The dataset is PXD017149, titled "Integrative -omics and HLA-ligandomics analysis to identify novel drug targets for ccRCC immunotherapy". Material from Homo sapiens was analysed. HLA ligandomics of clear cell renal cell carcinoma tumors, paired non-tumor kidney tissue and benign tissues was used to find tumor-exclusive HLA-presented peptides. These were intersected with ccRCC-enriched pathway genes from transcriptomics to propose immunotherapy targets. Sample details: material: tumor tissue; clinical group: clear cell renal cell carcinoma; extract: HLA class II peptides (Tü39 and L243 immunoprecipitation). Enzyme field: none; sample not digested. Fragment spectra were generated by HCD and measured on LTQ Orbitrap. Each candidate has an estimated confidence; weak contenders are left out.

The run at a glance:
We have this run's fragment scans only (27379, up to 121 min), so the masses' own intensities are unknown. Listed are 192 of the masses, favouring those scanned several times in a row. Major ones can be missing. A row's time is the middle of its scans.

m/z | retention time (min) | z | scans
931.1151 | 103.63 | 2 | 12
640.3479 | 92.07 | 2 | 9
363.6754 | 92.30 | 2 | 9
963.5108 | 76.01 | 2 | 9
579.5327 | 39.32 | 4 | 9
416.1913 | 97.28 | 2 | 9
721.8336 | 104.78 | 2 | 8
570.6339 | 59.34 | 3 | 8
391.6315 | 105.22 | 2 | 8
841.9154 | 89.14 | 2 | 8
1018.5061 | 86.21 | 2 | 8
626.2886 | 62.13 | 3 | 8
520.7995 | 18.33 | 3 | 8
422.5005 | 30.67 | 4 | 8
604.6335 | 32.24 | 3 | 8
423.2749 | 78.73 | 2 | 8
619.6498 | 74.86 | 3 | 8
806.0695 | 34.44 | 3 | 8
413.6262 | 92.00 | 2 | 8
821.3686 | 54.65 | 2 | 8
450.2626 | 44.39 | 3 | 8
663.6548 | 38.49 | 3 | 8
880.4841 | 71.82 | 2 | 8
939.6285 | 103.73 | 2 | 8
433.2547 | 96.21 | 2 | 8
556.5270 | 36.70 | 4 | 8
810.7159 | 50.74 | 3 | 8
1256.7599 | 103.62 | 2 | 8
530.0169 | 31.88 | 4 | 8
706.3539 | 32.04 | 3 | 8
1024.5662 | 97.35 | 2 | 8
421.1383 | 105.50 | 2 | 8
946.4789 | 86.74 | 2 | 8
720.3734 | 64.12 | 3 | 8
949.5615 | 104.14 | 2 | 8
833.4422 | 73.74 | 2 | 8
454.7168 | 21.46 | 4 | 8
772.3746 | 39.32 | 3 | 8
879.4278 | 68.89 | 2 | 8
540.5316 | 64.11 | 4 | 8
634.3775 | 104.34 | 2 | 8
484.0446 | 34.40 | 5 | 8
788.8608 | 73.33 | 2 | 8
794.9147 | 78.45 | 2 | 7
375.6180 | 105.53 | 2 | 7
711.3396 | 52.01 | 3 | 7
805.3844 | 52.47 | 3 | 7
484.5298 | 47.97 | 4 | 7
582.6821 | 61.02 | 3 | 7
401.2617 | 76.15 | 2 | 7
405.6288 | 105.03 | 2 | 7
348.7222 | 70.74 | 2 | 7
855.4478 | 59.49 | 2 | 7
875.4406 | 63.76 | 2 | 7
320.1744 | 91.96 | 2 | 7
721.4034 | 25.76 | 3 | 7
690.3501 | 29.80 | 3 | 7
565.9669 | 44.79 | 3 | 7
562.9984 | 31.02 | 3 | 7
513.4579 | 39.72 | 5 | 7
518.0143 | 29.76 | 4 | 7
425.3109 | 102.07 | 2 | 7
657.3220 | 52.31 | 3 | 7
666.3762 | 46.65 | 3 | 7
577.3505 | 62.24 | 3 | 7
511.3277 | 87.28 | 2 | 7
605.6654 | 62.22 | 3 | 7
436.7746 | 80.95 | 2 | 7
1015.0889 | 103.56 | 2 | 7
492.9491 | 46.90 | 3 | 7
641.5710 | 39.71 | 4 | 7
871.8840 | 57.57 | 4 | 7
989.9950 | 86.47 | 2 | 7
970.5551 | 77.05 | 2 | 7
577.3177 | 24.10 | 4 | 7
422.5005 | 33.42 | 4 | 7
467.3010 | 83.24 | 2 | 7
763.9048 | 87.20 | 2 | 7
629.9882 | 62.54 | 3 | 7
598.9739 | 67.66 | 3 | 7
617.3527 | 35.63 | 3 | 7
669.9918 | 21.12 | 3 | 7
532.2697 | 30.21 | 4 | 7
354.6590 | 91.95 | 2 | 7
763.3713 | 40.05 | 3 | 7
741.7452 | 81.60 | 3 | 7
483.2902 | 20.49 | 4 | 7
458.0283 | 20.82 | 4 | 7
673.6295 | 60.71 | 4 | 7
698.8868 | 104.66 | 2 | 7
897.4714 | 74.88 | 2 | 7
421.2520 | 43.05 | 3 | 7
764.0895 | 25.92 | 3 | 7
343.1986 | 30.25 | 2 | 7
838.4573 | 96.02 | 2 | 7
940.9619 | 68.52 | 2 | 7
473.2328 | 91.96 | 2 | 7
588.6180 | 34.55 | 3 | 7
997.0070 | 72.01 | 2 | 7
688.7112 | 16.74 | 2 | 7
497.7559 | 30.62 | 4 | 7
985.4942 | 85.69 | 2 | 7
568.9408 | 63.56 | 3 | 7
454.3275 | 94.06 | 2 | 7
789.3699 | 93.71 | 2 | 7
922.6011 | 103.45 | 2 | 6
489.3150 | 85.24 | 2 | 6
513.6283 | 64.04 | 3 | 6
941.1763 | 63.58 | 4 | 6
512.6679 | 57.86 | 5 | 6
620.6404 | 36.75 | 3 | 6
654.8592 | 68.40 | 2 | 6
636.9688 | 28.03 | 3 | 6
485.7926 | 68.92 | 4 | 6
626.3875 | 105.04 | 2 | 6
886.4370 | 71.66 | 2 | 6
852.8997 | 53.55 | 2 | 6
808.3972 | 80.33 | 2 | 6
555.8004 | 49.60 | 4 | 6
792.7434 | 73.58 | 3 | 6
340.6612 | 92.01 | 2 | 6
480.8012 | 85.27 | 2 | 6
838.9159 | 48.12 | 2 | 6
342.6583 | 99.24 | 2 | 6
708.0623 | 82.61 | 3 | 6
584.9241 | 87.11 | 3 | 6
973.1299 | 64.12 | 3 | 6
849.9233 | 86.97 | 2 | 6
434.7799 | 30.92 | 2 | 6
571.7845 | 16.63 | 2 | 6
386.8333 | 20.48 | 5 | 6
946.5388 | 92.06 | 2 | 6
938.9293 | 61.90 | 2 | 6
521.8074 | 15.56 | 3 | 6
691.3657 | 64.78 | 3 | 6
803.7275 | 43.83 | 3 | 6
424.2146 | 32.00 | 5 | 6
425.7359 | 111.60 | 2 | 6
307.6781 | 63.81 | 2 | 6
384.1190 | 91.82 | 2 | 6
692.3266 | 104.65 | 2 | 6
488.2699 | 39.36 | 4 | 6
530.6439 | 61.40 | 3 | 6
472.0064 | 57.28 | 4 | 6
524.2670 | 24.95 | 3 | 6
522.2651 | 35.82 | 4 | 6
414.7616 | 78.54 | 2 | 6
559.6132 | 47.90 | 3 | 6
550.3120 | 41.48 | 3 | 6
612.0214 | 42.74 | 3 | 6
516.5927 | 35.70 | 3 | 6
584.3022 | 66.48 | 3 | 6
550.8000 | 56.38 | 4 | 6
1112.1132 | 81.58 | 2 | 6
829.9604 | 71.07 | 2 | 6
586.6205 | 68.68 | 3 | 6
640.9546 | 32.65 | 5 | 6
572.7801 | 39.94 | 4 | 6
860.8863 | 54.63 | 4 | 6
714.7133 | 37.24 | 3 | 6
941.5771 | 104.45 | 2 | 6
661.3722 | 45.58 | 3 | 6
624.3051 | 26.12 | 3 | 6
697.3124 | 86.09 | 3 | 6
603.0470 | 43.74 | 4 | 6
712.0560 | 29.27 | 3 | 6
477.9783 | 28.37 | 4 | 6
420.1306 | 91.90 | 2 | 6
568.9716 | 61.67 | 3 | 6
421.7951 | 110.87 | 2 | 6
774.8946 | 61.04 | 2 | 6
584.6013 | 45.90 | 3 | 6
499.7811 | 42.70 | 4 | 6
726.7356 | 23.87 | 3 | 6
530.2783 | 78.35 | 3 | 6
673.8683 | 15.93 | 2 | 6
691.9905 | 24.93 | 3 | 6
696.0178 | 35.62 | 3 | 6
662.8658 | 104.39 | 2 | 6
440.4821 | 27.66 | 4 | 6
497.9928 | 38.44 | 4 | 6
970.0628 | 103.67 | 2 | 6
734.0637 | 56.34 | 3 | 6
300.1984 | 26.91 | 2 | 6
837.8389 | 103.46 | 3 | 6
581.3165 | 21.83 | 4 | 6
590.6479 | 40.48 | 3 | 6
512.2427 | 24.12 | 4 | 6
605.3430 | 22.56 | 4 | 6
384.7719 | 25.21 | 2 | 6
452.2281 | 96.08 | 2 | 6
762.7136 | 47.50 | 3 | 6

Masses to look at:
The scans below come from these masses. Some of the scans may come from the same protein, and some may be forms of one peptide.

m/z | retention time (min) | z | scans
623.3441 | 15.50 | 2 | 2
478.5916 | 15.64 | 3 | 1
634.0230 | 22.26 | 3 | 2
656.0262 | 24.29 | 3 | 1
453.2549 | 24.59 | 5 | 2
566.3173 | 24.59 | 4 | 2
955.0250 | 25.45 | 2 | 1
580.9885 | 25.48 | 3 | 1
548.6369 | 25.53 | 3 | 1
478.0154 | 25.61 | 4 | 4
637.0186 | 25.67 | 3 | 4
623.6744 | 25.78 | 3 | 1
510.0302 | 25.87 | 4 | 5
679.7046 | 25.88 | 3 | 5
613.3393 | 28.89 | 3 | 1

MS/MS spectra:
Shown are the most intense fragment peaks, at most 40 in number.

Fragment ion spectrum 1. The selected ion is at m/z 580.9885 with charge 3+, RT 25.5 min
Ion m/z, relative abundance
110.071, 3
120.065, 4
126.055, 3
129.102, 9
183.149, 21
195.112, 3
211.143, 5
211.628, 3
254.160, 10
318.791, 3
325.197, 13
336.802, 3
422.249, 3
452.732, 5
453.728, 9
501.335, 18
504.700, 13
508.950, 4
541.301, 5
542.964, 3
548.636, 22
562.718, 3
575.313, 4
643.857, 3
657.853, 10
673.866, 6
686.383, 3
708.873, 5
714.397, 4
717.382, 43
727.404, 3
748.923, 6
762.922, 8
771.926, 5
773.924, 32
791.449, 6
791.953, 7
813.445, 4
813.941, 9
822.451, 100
Candidate peptides: {"PPISGGGYRARPAKAAAT": "high, 90%"}
Source protein: Fibrinogen beta chain (FGB, P02675)
Assigned peaks: 120.065 (y1), 673.866 (y14(2+)), 717.382 (y15(2+)), 773.924 (y16(2+)), 822.451 (y17(2+)), 548.636 (y17(3+)), 195.112 (b2), 708.873 (y15-NH3(2+)), 813.445 (y17-H2O(2+)), 813.941 (y17-NH3(2+)), 575.313 (precursor-NH3(3+)), 183.149 (internal-PI-CO), 211.143 (internal-PI), 254.160 (internal-RP), 325.197 (internal-ARP)

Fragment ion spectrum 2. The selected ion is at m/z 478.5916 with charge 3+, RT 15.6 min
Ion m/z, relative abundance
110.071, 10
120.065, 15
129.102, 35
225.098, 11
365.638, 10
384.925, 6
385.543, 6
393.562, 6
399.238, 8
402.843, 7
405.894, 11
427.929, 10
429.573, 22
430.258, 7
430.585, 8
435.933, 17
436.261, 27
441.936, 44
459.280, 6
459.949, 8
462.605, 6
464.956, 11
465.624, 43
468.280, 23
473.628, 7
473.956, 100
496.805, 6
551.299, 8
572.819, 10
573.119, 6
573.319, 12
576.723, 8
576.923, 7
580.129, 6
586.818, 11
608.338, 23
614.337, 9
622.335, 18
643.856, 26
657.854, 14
Candidate peptides: {"SGGGYRARPAKAAAT": "high, 90%"}
Source protein: Fibrinogen beta chain (FGB, P02675)
Assigned peaks: 120.065 (y1), 551.299 (b11(2+)), 586.818 (b12(2+)), 622.335 (b13(2+)), 657.854 (b14(2+)), 608.338 (y12-NH3(2+))

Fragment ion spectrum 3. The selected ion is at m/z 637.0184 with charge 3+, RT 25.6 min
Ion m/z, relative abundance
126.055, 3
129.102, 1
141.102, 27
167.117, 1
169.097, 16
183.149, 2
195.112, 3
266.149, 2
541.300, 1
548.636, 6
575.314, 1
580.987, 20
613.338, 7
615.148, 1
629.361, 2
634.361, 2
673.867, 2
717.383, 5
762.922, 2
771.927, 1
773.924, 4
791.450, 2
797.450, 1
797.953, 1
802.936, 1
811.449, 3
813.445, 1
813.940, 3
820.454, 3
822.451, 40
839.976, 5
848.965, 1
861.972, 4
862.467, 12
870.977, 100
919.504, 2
Compared with scan 1, this peptide measures about 168.09 Da heavier. Recurring here: scan 1's y14(2+), y15(2+), y16(2+), y17(2+) and y17(3+).
Candidate peptides: {"APPPISGGGYRARPAKAAAT": "high, 90%"}
Source protein: Fibrinogen beta chain (FGB, P02675)
Assigned peaks: 629.361 (y7), 673.867 (y14(2+)), 717.383 (y15(2+)), 773.924 (y16(2+)), 822.451 (y17(2+)), 548.636 (y17(3+)), 870.977 (y18(2+)), 580.987 (y18(3+)), 919.504 (y19(2+)), 613.338 (y19(3+)), 169.097 (b2), 266.149 (b3), 813.445 (y17-H2O(2+)), 813.940 (y17-NH3(2+)), 861.972 (y18-H2O(2+)), 862.467 (y18-NH3(2+)), 141.102 (a2), 167.117 (internal-PP-CO), 195.112 (internal-PP)

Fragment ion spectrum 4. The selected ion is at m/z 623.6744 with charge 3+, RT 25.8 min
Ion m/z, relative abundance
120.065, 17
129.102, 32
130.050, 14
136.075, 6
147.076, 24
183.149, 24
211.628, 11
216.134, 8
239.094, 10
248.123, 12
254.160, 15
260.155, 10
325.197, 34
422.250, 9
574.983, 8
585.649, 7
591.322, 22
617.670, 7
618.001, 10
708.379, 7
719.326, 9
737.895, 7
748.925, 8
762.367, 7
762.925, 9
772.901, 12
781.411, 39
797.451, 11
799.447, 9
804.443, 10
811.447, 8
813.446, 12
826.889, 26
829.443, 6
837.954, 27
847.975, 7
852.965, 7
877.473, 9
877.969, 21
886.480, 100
Against scan 1, this peptide measures about 128.06 Da heavier. Shifted by that mass, divided by the ion's charge: that scan's y1 to 248.123 (y2 here), y14(2+) to 737.895 (y15(2+) here), y15(2+) to 781.411 (y16(2+) here), y16(2+) to 837.954 (y17(2+) here), y17(2+) to 886.480 (y18(2+) here).
Candidate peptides: {"PPISGGGYRARPAKAAATQ": "high, 90%"}
Source protein: Fibrinogen beta chain (FGB, P02675)
Assigned peaks: 147.076 (y1), 248.123 (y2), 737.895 (y15(2+)), 781.411 (y16(2+)), 837.954 (y17(2+)), 886.480 (y18(2+)), 591.322 (y18(3+)), 811.447 (b17(2+)), 130.050 (y1-NH3), 772.901 (y16-NH3(2+)), 829.443 (y17-NH3(2+)), 877.473 (y18-H2O(2+)), 877.969 (y18-NH3(2+)), 852.965 (b18-H2O(2+)), 617.670 (precursor-H2O(3+)), 618.001 (precursor-NH3(3+)), 254.160 (internal-RP), 325.197 (internal-ARP), 136.075 (imm Y)

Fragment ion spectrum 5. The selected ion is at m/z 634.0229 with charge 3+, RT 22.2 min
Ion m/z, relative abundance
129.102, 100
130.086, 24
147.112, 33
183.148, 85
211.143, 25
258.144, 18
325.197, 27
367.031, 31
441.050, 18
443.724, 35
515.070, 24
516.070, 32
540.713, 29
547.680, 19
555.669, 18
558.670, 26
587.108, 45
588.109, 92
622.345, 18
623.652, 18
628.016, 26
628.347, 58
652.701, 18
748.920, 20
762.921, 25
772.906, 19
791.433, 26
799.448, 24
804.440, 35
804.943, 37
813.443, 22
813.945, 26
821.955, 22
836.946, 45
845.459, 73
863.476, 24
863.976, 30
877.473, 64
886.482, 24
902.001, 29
Candidate peptides: {"PISGGGYRARPAKAAATQK": "high, 90%"}
Source protein: Fibrinogen beta chain (FGB, P02675)
Assigned peaks: 147.112 (y1), 845.459 (y17(2+)), 902.001 (y18(2+)), 211.143 (b2), 762.921 (b16(2+)), 813.443 (b17(2+)), 877.473 (b18(2+)), 129.102 (y1-H2O), 130.086 (y1-NH3), 258.144 (y2-NH3), 836.946 (y17-NH3(2+)), 804.440 (b17-H2O(2+)), 183.148 (a2), 628.016 (precursor-H2O(3+)), 628.347 (precursor-NH3(3+)), 325.197 (internal-ARP), 804.943 (b17-H2O(2+) iso1), 813.945 (b17(2+) iso1)

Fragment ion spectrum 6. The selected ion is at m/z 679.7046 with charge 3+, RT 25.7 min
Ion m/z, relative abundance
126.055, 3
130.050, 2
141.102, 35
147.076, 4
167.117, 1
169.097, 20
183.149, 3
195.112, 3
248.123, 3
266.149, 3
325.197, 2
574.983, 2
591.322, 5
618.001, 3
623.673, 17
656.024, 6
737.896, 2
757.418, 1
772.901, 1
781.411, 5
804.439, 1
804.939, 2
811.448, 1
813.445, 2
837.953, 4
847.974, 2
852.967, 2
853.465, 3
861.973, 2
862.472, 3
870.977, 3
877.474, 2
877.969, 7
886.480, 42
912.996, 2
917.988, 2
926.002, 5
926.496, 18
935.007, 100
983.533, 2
Against scan 3, the neutral mass is about 128.06 Da heavier. The peaks in common include scan 3's b2 and b3. Moved by the same mass, divided by the ion's charge: that scan's y7 to 757.418 (y8 here), y14(2+) to 737.896 (y15(2+) here), y15(2+) to 781.411 (y16(2+) here), y16(2+) to 837.953 (y17(2+) here), y17(2+) to 886.480 (y18(2+) here).
Candidate peptides: {"APPPISGGGYRARPAKAAATQ": "high, 90%"}
Source protein: Fibrinogen beta chain (FGB, P02675)
Assigned peaks: 147.076 (y1), 248.123 (y2), 757.418 (y8), 737.896 (y15(2+)), 781.411 (y16(2+)), 837.953 (y17(2+)), 886.480 (y18(2+)), 591.322 (y18(3+)), 935.007 (y19(2+)), 623.673 (y19(3+)), 983.533 (y20(2+)), 656.024 (y20(3+)), 169.097 (b2), 266.149 (b3), 130.050 (y1-NH3), 772.901 (y16-NH3(2+)), 877.474 (y18-H2O(2+)), 877.969 (y18-NH3(2+)), 926.002 (y19-H2O(2+)), 926.496 (y19-NH3(2+)), 141.102 (a2), 167.117 (internal-PP-CO), 195.112 (internal-PP), 325.197 (internal-ARP)

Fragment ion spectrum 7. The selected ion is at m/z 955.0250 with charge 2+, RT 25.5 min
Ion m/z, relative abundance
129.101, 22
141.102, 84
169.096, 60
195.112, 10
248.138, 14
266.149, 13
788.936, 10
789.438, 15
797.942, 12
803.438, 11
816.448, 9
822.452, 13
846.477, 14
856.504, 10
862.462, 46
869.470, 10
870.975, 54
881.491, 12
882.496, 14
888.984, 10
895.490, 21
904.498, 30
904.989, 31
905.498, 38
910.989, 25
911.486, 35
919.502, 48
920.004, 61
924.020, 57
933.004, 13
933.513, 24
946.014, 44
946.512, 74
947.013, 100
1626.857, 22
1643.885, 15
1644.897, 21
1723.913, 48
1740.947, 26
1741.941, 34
The same neutral mass as scan 3, at another charge and at about the same time. Recurring here: scan 3's b2, b3, y17(2+), y18(2+) and y19(2+).
Candidate peptides: {"APPPISGGGYRARPAKAAAT": "high, 90%"}
Source protein: Fibrinogen beta chain (FGB, P02675)
Assigned peaks: 856.504 (y9), 1643.885 (y17), 822.452 (y17(2+)), 1740.947 (y18), 870.975 (y18(2+)), 919.502 (y19(2+)), 169.096 (b2), 266.149 (b3), 788.936 (b16(2+)), 895.490 (b19(2+)), 1626.857 (y17-NH3), 1723.913 (y18-NH3), 862.462 (y18-NH3(2+)), 910.989 (y19-NH3(2+)), 248.138 (b3-H2O), 141.102 (a2), 946.014 (precursor-H2O(2+)), 946.512 (precursor-NH3(2+)), 195.112 (internal-PP), 789.438 (b16(2+) iso1), 911.486 (y19-NH3(2+) iso1), 920.004 (y19(2+) iso1), 947.013 (precursor-NH3(2+) iso1), 1644.897 (y17 iso1), 1741.941 (y18 iso1)

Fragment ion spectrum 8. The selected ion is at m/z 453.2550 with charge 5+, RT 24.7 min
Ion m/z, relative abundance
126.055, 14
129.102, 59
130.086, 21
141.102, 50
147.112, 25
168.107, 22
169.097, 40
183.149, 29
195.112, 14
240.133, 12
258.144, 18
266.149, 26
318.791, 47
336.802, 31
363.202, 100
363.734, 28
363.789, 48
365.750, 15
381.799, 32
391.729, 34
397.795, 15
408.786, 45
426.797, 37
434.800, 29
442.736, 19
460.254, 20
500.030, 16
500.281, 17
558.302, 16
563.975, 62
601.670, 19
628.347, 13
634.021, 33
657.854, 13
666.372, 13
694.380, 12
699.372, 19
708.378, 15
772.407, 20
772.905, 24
Candidate peptides: {"PAPPPISGGGYRARPAKAAATQK": "high, 90%"}
Source protein: Fibrinogen beta chain (FGB, P02675)
Assigned peaks: 147.112 (y1), 563.975 (y17(3+)), 601.670 (y18(3+)), 634.021 (y19(3+)), 666.372 (y20(3+)), 169.097 (b2), 266.149 (b3), 363.202 (b4), 460.254 (b5), 129.102 (y1-H2O), 130.086 (y1-NH3), 258.144 (y2-NH3), 500.281 (y5-H2O), 141.102 (a2), 195.112 (internal-PP)

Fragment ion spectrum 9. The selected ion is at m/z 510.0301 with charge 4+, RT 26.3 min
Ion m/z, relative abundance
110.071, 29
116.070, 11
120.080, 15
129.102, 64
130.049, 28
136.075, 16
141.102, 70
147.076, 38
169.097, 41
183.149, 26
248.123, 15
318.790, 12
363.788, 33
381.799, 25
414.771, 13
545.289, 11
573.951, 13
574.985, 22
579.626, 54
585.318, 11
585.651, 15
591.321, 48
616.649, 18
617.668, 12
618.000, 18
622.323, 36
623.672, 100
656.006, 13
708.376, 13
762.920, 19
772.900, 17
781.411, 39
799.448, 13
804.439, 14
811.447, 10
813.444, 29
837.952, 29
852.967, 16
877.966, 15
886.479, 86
The same neutral mass as scan 6, in a different charge state. The peaks in common include that scan's b2, y1, y2, y16(2+), y17(2+), y18(2+), y18(3+) and y19(3+).
Candidate peptides: {"APPPISGGGYRARPAKAAATQ": "high, 90%"}
Source protein: Fibrinogen beta chain (FGB, P02675)
Assigned peaks: 147.076 (y1), 248.123 (y2), 781.411 (y16(2+)), 837.952 (y17(2+)), 886.479 (y18(2+)), 591.321 (y18(3+)), 623.672 (y19(3+)), 169.097 (b2), 130.049 (y1-NH3), 772.900 (y16-NH3(2+)), 877.966 (y18-NH3(2+)), 141.102 (a2), 136.075 (imm Y)

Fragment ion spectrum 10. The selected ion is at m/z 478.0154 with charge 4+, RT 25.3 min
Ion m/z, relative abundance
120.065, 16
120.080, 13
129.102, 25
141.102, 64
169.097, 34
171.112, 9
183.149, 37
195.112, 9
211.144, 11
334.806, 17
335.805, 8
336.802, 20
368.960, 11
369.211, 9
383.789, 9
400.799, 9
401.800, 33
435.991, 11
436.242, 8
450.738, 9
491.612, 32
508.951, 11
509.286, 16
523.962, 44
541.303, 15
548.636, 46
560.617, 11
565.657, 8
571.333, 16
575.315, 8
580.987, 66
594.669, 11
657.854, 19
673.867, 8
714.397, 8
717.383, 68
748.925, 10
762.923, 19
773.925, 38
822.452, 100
Same neutral mass as scan 3, in a different charge state and at about the same time. The peaks in common include scan 3's b2, y14(2+), y15(2+), y16(2+), y17(2+), y17(3+) and y18(3+).
Candidate peptides: {"APPPISGGGYRARPAKAAAT": "high, 90%"}
Source protein: Fibrinogen beta chain (FGB, P02675)
Assigned peaks: 120.065 (y1), 673.867 (y14(2+)), 717.383 (y15(2+)), 773.925 (y16(2+)), 822.452 (y17(2+)), 548.636 (y17(3+)), 580.987 (y18(3+)), 435.991 (y18(4+)), 169.097 (b2), 141.102 (a2), 183.149 (internal-PI-CO), 195.112 (internal-PP), 211.144 (internal-PI), 436.242 (y18(4+) iso1)

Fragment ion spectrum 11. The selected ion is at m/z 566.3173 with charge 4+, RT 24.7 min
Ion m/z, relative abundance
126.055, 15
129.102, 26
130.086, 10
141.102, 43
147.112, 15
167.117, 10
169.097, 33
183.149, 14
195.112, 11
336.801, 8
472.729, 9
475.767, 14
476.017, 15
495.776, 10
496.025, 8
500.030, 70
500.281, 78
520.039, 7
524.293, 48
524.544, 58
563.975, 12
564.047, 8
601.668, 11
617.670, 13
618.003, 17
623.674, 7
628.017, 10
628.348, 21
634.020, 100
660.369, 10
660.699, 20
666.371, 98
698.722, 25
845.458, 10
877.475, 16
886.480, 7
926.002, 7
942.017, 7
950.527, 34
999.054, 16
The same neutral mass as scan 8, in a different charge state and at about the same time. Recurring here: that scan's b2, y1, y17(3+), y18(3+), y19(3+) and y20(3+).
Candidate peptides: {"PAPPPISGGGYRARPAKAAATQK": "high, 90%"}
Source protein: Fibrinogen beta chain (FGB, P02675)
Assigned peaks: 147.112 (y1), 845.458 (y17(2+)), 563.975 (y17(3+)), 601.668 (y18(3+)), 950.527 (y19(2+)), 634.020 (y19(3+)), 999.054 (y20(2+)), 666.371 (y20(3+)), 500.030 (y20(4+)), 698.722 (y21(3+)), 524.293 (y21(4+)), 169.097 (b2), 660.369 (b7), 129.102 (y1-H2O), 130.086 (y1-NH3), 500.281 (y5-H2O), 942.017 (y19-NH3(2+)), 141.102 (a2), 167.117 (internal-PP-CO), 195.112 (internal-PP), 524.544 (y21(4+) iso1)

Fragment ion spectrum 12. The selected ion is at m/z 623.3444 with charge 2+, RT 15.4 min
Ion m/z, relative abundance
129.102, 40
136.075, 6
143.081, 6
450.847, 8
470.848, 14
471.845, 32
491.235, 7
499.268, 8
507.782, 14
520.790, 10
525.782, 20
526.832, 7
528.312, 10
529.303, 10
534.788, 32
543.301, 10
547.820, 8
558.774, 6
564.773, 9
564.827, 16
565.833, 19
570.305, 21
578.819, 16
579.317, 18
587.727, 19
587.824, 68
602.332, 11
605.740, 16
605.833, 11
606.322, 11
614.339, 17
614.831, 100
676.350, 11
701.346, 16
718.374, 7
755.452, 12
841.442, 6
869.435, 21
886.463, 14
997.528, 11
Candidate peptides: {"GGGYRARPAKAAA": "very high, 99%"}
Source protein: Fibrinogen beta chain (FGB, P02675)
Assigned peaks: 528.312 (y6), 755.452 (y8), 491.235 (b5), 718.374 (b7), 886.463 (b9), 507.782 (b10(2+)), 543.301 (b11(2+)), 578.819 (b12(2+)), 143.081 (y2-H2O), 529.303 (y10-NH3(2+)), 701.346 (b7-NH3), 869.435 (b9-NH3), 997.528 (b10-NH3), 499.268 (b10-NH3(2+)), 534.788 (b11-NH3(2+)), 570.305 (b12-NH3(2+)), 614.339 (precursor-H2O(2+)), 614.831 (precursor-NH3(2+)), 136.075 (imm Y), 579.317 (b12(2+) iso1)

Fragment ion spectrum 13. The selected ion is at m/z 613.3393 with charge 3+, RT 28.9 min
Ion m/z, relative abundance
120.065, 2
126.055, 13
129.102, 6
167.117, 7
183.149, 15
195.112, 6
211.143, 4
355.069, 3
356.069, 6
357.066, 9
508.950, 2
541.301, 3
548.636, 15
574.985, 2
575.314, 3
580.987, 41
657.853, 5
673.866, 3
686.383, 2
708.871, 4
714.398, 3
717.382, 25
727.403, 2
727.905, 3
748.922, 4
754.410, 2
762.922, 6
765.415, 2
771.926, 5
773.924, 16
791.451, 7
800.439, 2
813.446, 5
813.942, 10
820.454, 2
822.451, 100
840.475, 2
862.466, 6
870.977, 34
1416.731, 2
Compared with scan 10, this peptide measures about 71.04 Da lighter. Shared peaks include scan 10's y1, y14(2+), y15(2+), y16(2+), y17(2+), y17(3+) and y18(3+).
Candidate peptides: {"PPPISGGGYRARPAKAAAT": "high, 90%"}
Source protein: Fibrinogen beta chain (FGB, P02675)
Assigned peaks: 120.065 (y1), 673.866 (y14(2+)), 717.382 (y15(2+)), 773.924 (y16(2+)), 822.451 (y17(2+)), 548.636 (y17(3+)), 870.977 (y18(2+)), 580.987 (y18(3+)), 195.112 (b2), 1416.731 (y15-NH3), 708.871 (y15-NH3(2+)), 765.415 (y16-NH3(2+)), 813.446 (y17-H2O(2+)), 813.942 (y17-NH3(2+)), 862.466 (y18-NH3(2+)), 167.117 (a2), 183.149 (internal-PI-CO), 211.143 (internal-PI)

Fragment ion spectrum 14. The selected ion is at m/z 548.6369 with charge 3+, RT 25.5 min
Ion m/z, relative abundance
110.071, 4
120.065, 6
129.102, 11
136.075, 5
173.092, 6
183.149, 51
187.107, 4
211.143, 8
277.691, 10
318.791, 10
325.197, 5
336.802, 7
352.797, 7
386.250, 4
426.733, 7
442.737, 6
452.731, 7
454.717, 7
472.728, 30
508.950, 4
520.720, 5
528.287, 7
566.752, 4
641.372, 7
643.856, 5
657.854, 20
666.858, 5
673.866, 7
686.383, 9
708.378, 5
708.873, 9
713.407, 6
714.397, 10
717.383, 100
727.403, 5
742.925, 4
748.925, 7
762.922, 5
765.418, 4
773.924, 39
Compared with scan 1, the neutral mass is about 97.05 Da lighter. The peaks in common include scan 1's y1, y14(2+), y15(2+) and y16(2+).
Candidate peptides: {"PISGGGYRARPAKAAAT": "high, 90%"}
Source protein: Fibrinogen beta chain (FGB, P02675)
Assigned peaks: 120.065 (y1), 673.866 (y14(2+)), 717.383 (y15(2+)), 773.924 (y16(2+)), 211.143 (b2), 727.403 (b15(2+)), 762.922 (b16(2+)), 173.092 (y2-H2O), 708.378 (y15-H2O(2+)), 708.873 (y15-NH3(2+)), 765.418 (y16-NH3(2+)), 183.149 (a2), 325.197 (internal-ARP), 136.075 (imm Y)

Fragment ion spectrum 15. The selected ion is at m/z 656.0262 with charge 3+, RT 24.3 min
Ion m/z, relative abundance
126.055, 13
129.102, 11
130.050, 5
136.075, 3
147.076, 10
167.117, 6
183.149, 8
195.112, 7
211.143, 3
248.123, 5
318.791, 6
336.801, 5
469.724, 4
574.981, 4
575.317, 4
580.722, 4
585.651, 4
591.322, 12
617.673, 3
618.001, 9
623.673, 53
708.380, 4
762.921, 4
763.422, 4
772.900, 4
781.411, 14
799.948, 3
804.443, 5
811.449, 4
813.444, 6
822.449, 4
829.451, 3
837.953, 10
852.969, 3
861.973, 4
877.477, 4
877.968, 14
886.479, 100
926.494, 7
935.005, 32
Relative to scan 9, this peptide measures about 71.03 Da lighter. Recurring here: scan 9's y1, y2, y16(2+), y17(2+), y18(2+), y18(3+) and y19(3+).
Candidate peptides: {"PPPISGGGYRARPAKAAATQ": "high, 90%"}
Source protein: Fibrinogen beta chain (FGB, P02675)
Assigned peaks: 147.076 (y1), 248.123 (y2), 781.411 (y16(2+)), 837.953 (y17(2+)), 886.479 (y18(2+)), 591.322 (y18(3+)), 935.005 (y19(2+)), 623.673 (y19(3+)), 195.112 (b2), 130.050 (y1-NH3), 772.900 (y16-NH3(2+)), 877.477 (y18-H2O(2+)), 877.968 (y18-NH3(2+)), 926.494 (y19-NH3(2+)), 167.117 (a2), 183.149 (internal-PI-CO), 211.143 (internal-PI), 136.075 (imm Y)

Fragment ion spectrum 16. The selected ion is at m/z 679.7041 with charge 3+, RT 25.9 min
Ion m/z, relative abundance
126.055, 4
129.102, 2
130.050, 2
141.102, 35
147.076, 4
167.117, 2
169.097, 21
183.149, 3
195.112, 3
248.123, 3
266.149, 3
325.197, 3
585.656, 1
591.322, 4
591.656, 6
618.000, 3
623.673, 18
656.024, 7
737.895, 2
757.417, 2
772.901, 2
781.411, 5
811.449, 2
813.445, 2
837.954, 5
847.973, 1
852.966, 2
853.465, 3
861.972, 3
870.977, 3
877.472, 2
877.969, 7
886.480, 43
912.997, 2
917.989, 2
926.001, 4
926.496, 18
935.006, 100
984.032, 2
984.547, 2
The same neutral mass as scan 9, at another charge and at about the same time. Recurring here: that scan's b2, y1, y2, y16(2+), y17(2+), y18(2+), y18(3+) and y19(3+).
Candidate peptides: {"APPPISGGGYRARPAKAAATQ": "high, 90%"}
Source protein: Fibrinogen beta chain (FGB, P02675)
Assigned peaks: 147.076 (y1), 248.123 (y2), 757.417 (y8), 984.547 (y10), 737.895 (y15(2+)), 781.411 (y16(2+)), 837.954 (y17(2+)), 886.480 (y18(2+)), 591.322 (y18(3+)), 935.006 (y19(2+)), 623.673 (y19(3+)), 656.024 (y20(3+)), 169.097 (b2), 266.149 (b3), 130.050 (y1-NH3), 772.901 (y16-NH3(2+)), 877.472 (y18-H2O(2+)), 877.969 (y18-NH3(2+)), 926.001 (y19-H2O(2+)), 926.496 (y19-NH3(2+)), 141.102 (a2), 167.117 (internal-PP-CO), 195.112 (internal-PP), 325.197 (internal-ARP), 591.656 (y18(3+) iso1)

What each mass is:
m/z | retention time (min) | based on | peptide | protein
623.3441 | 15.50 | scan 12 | GGGYRARPAKAAA | FGB
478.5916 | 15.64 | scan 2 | SGGGYRARPAKAAAT | FGB
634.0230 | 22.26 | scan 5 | PISGGGYRARPAKAAATQK | FGB
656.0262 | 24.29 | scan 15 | PPPISGGGYRARPAKAAATQ | FGB
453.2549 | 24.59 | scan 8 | PAPPPISGGGYRARPAKAAATQK | FGB
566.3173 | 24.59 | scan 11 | PAPPPISGGGYRARPAKAAATQK | FGB
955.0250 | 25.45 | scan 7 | APPPISGGGYRARPAKAAAT | FGB
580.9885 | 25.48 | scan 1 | PPISGGGYRARPAKAAAT | FGB
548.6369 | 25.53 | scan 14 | PISGGGYRARPAKAAAT | FGB
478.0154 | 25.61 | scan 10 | APPPISGGGYRARPAKAAAT | FGB
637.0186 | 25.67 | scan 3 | APPPISGGGYRARPAKAAAT | FGB
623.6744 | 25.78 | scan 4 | PPISGGGYRARPAKAAATQ | FGB
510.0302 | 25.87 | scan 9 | APPPISGGGYRARPAKAAATQ | FGB
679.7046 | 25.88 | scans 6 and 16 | APPPISGGGYRARPAKAAATQ | FGB
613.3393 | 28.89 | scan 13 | PPPISGGGYRARPAKAAAT | FGB

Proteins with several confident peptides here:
- Scans 1, 2, 3, 4, 5, 6, 7, 8, 9, 10, 11, 12, 13, 14, 15 and 16: 11 peptides of Fibrinogen beta chain (FGB, P02675). These scans cover residues 61-83 of its 491 residues.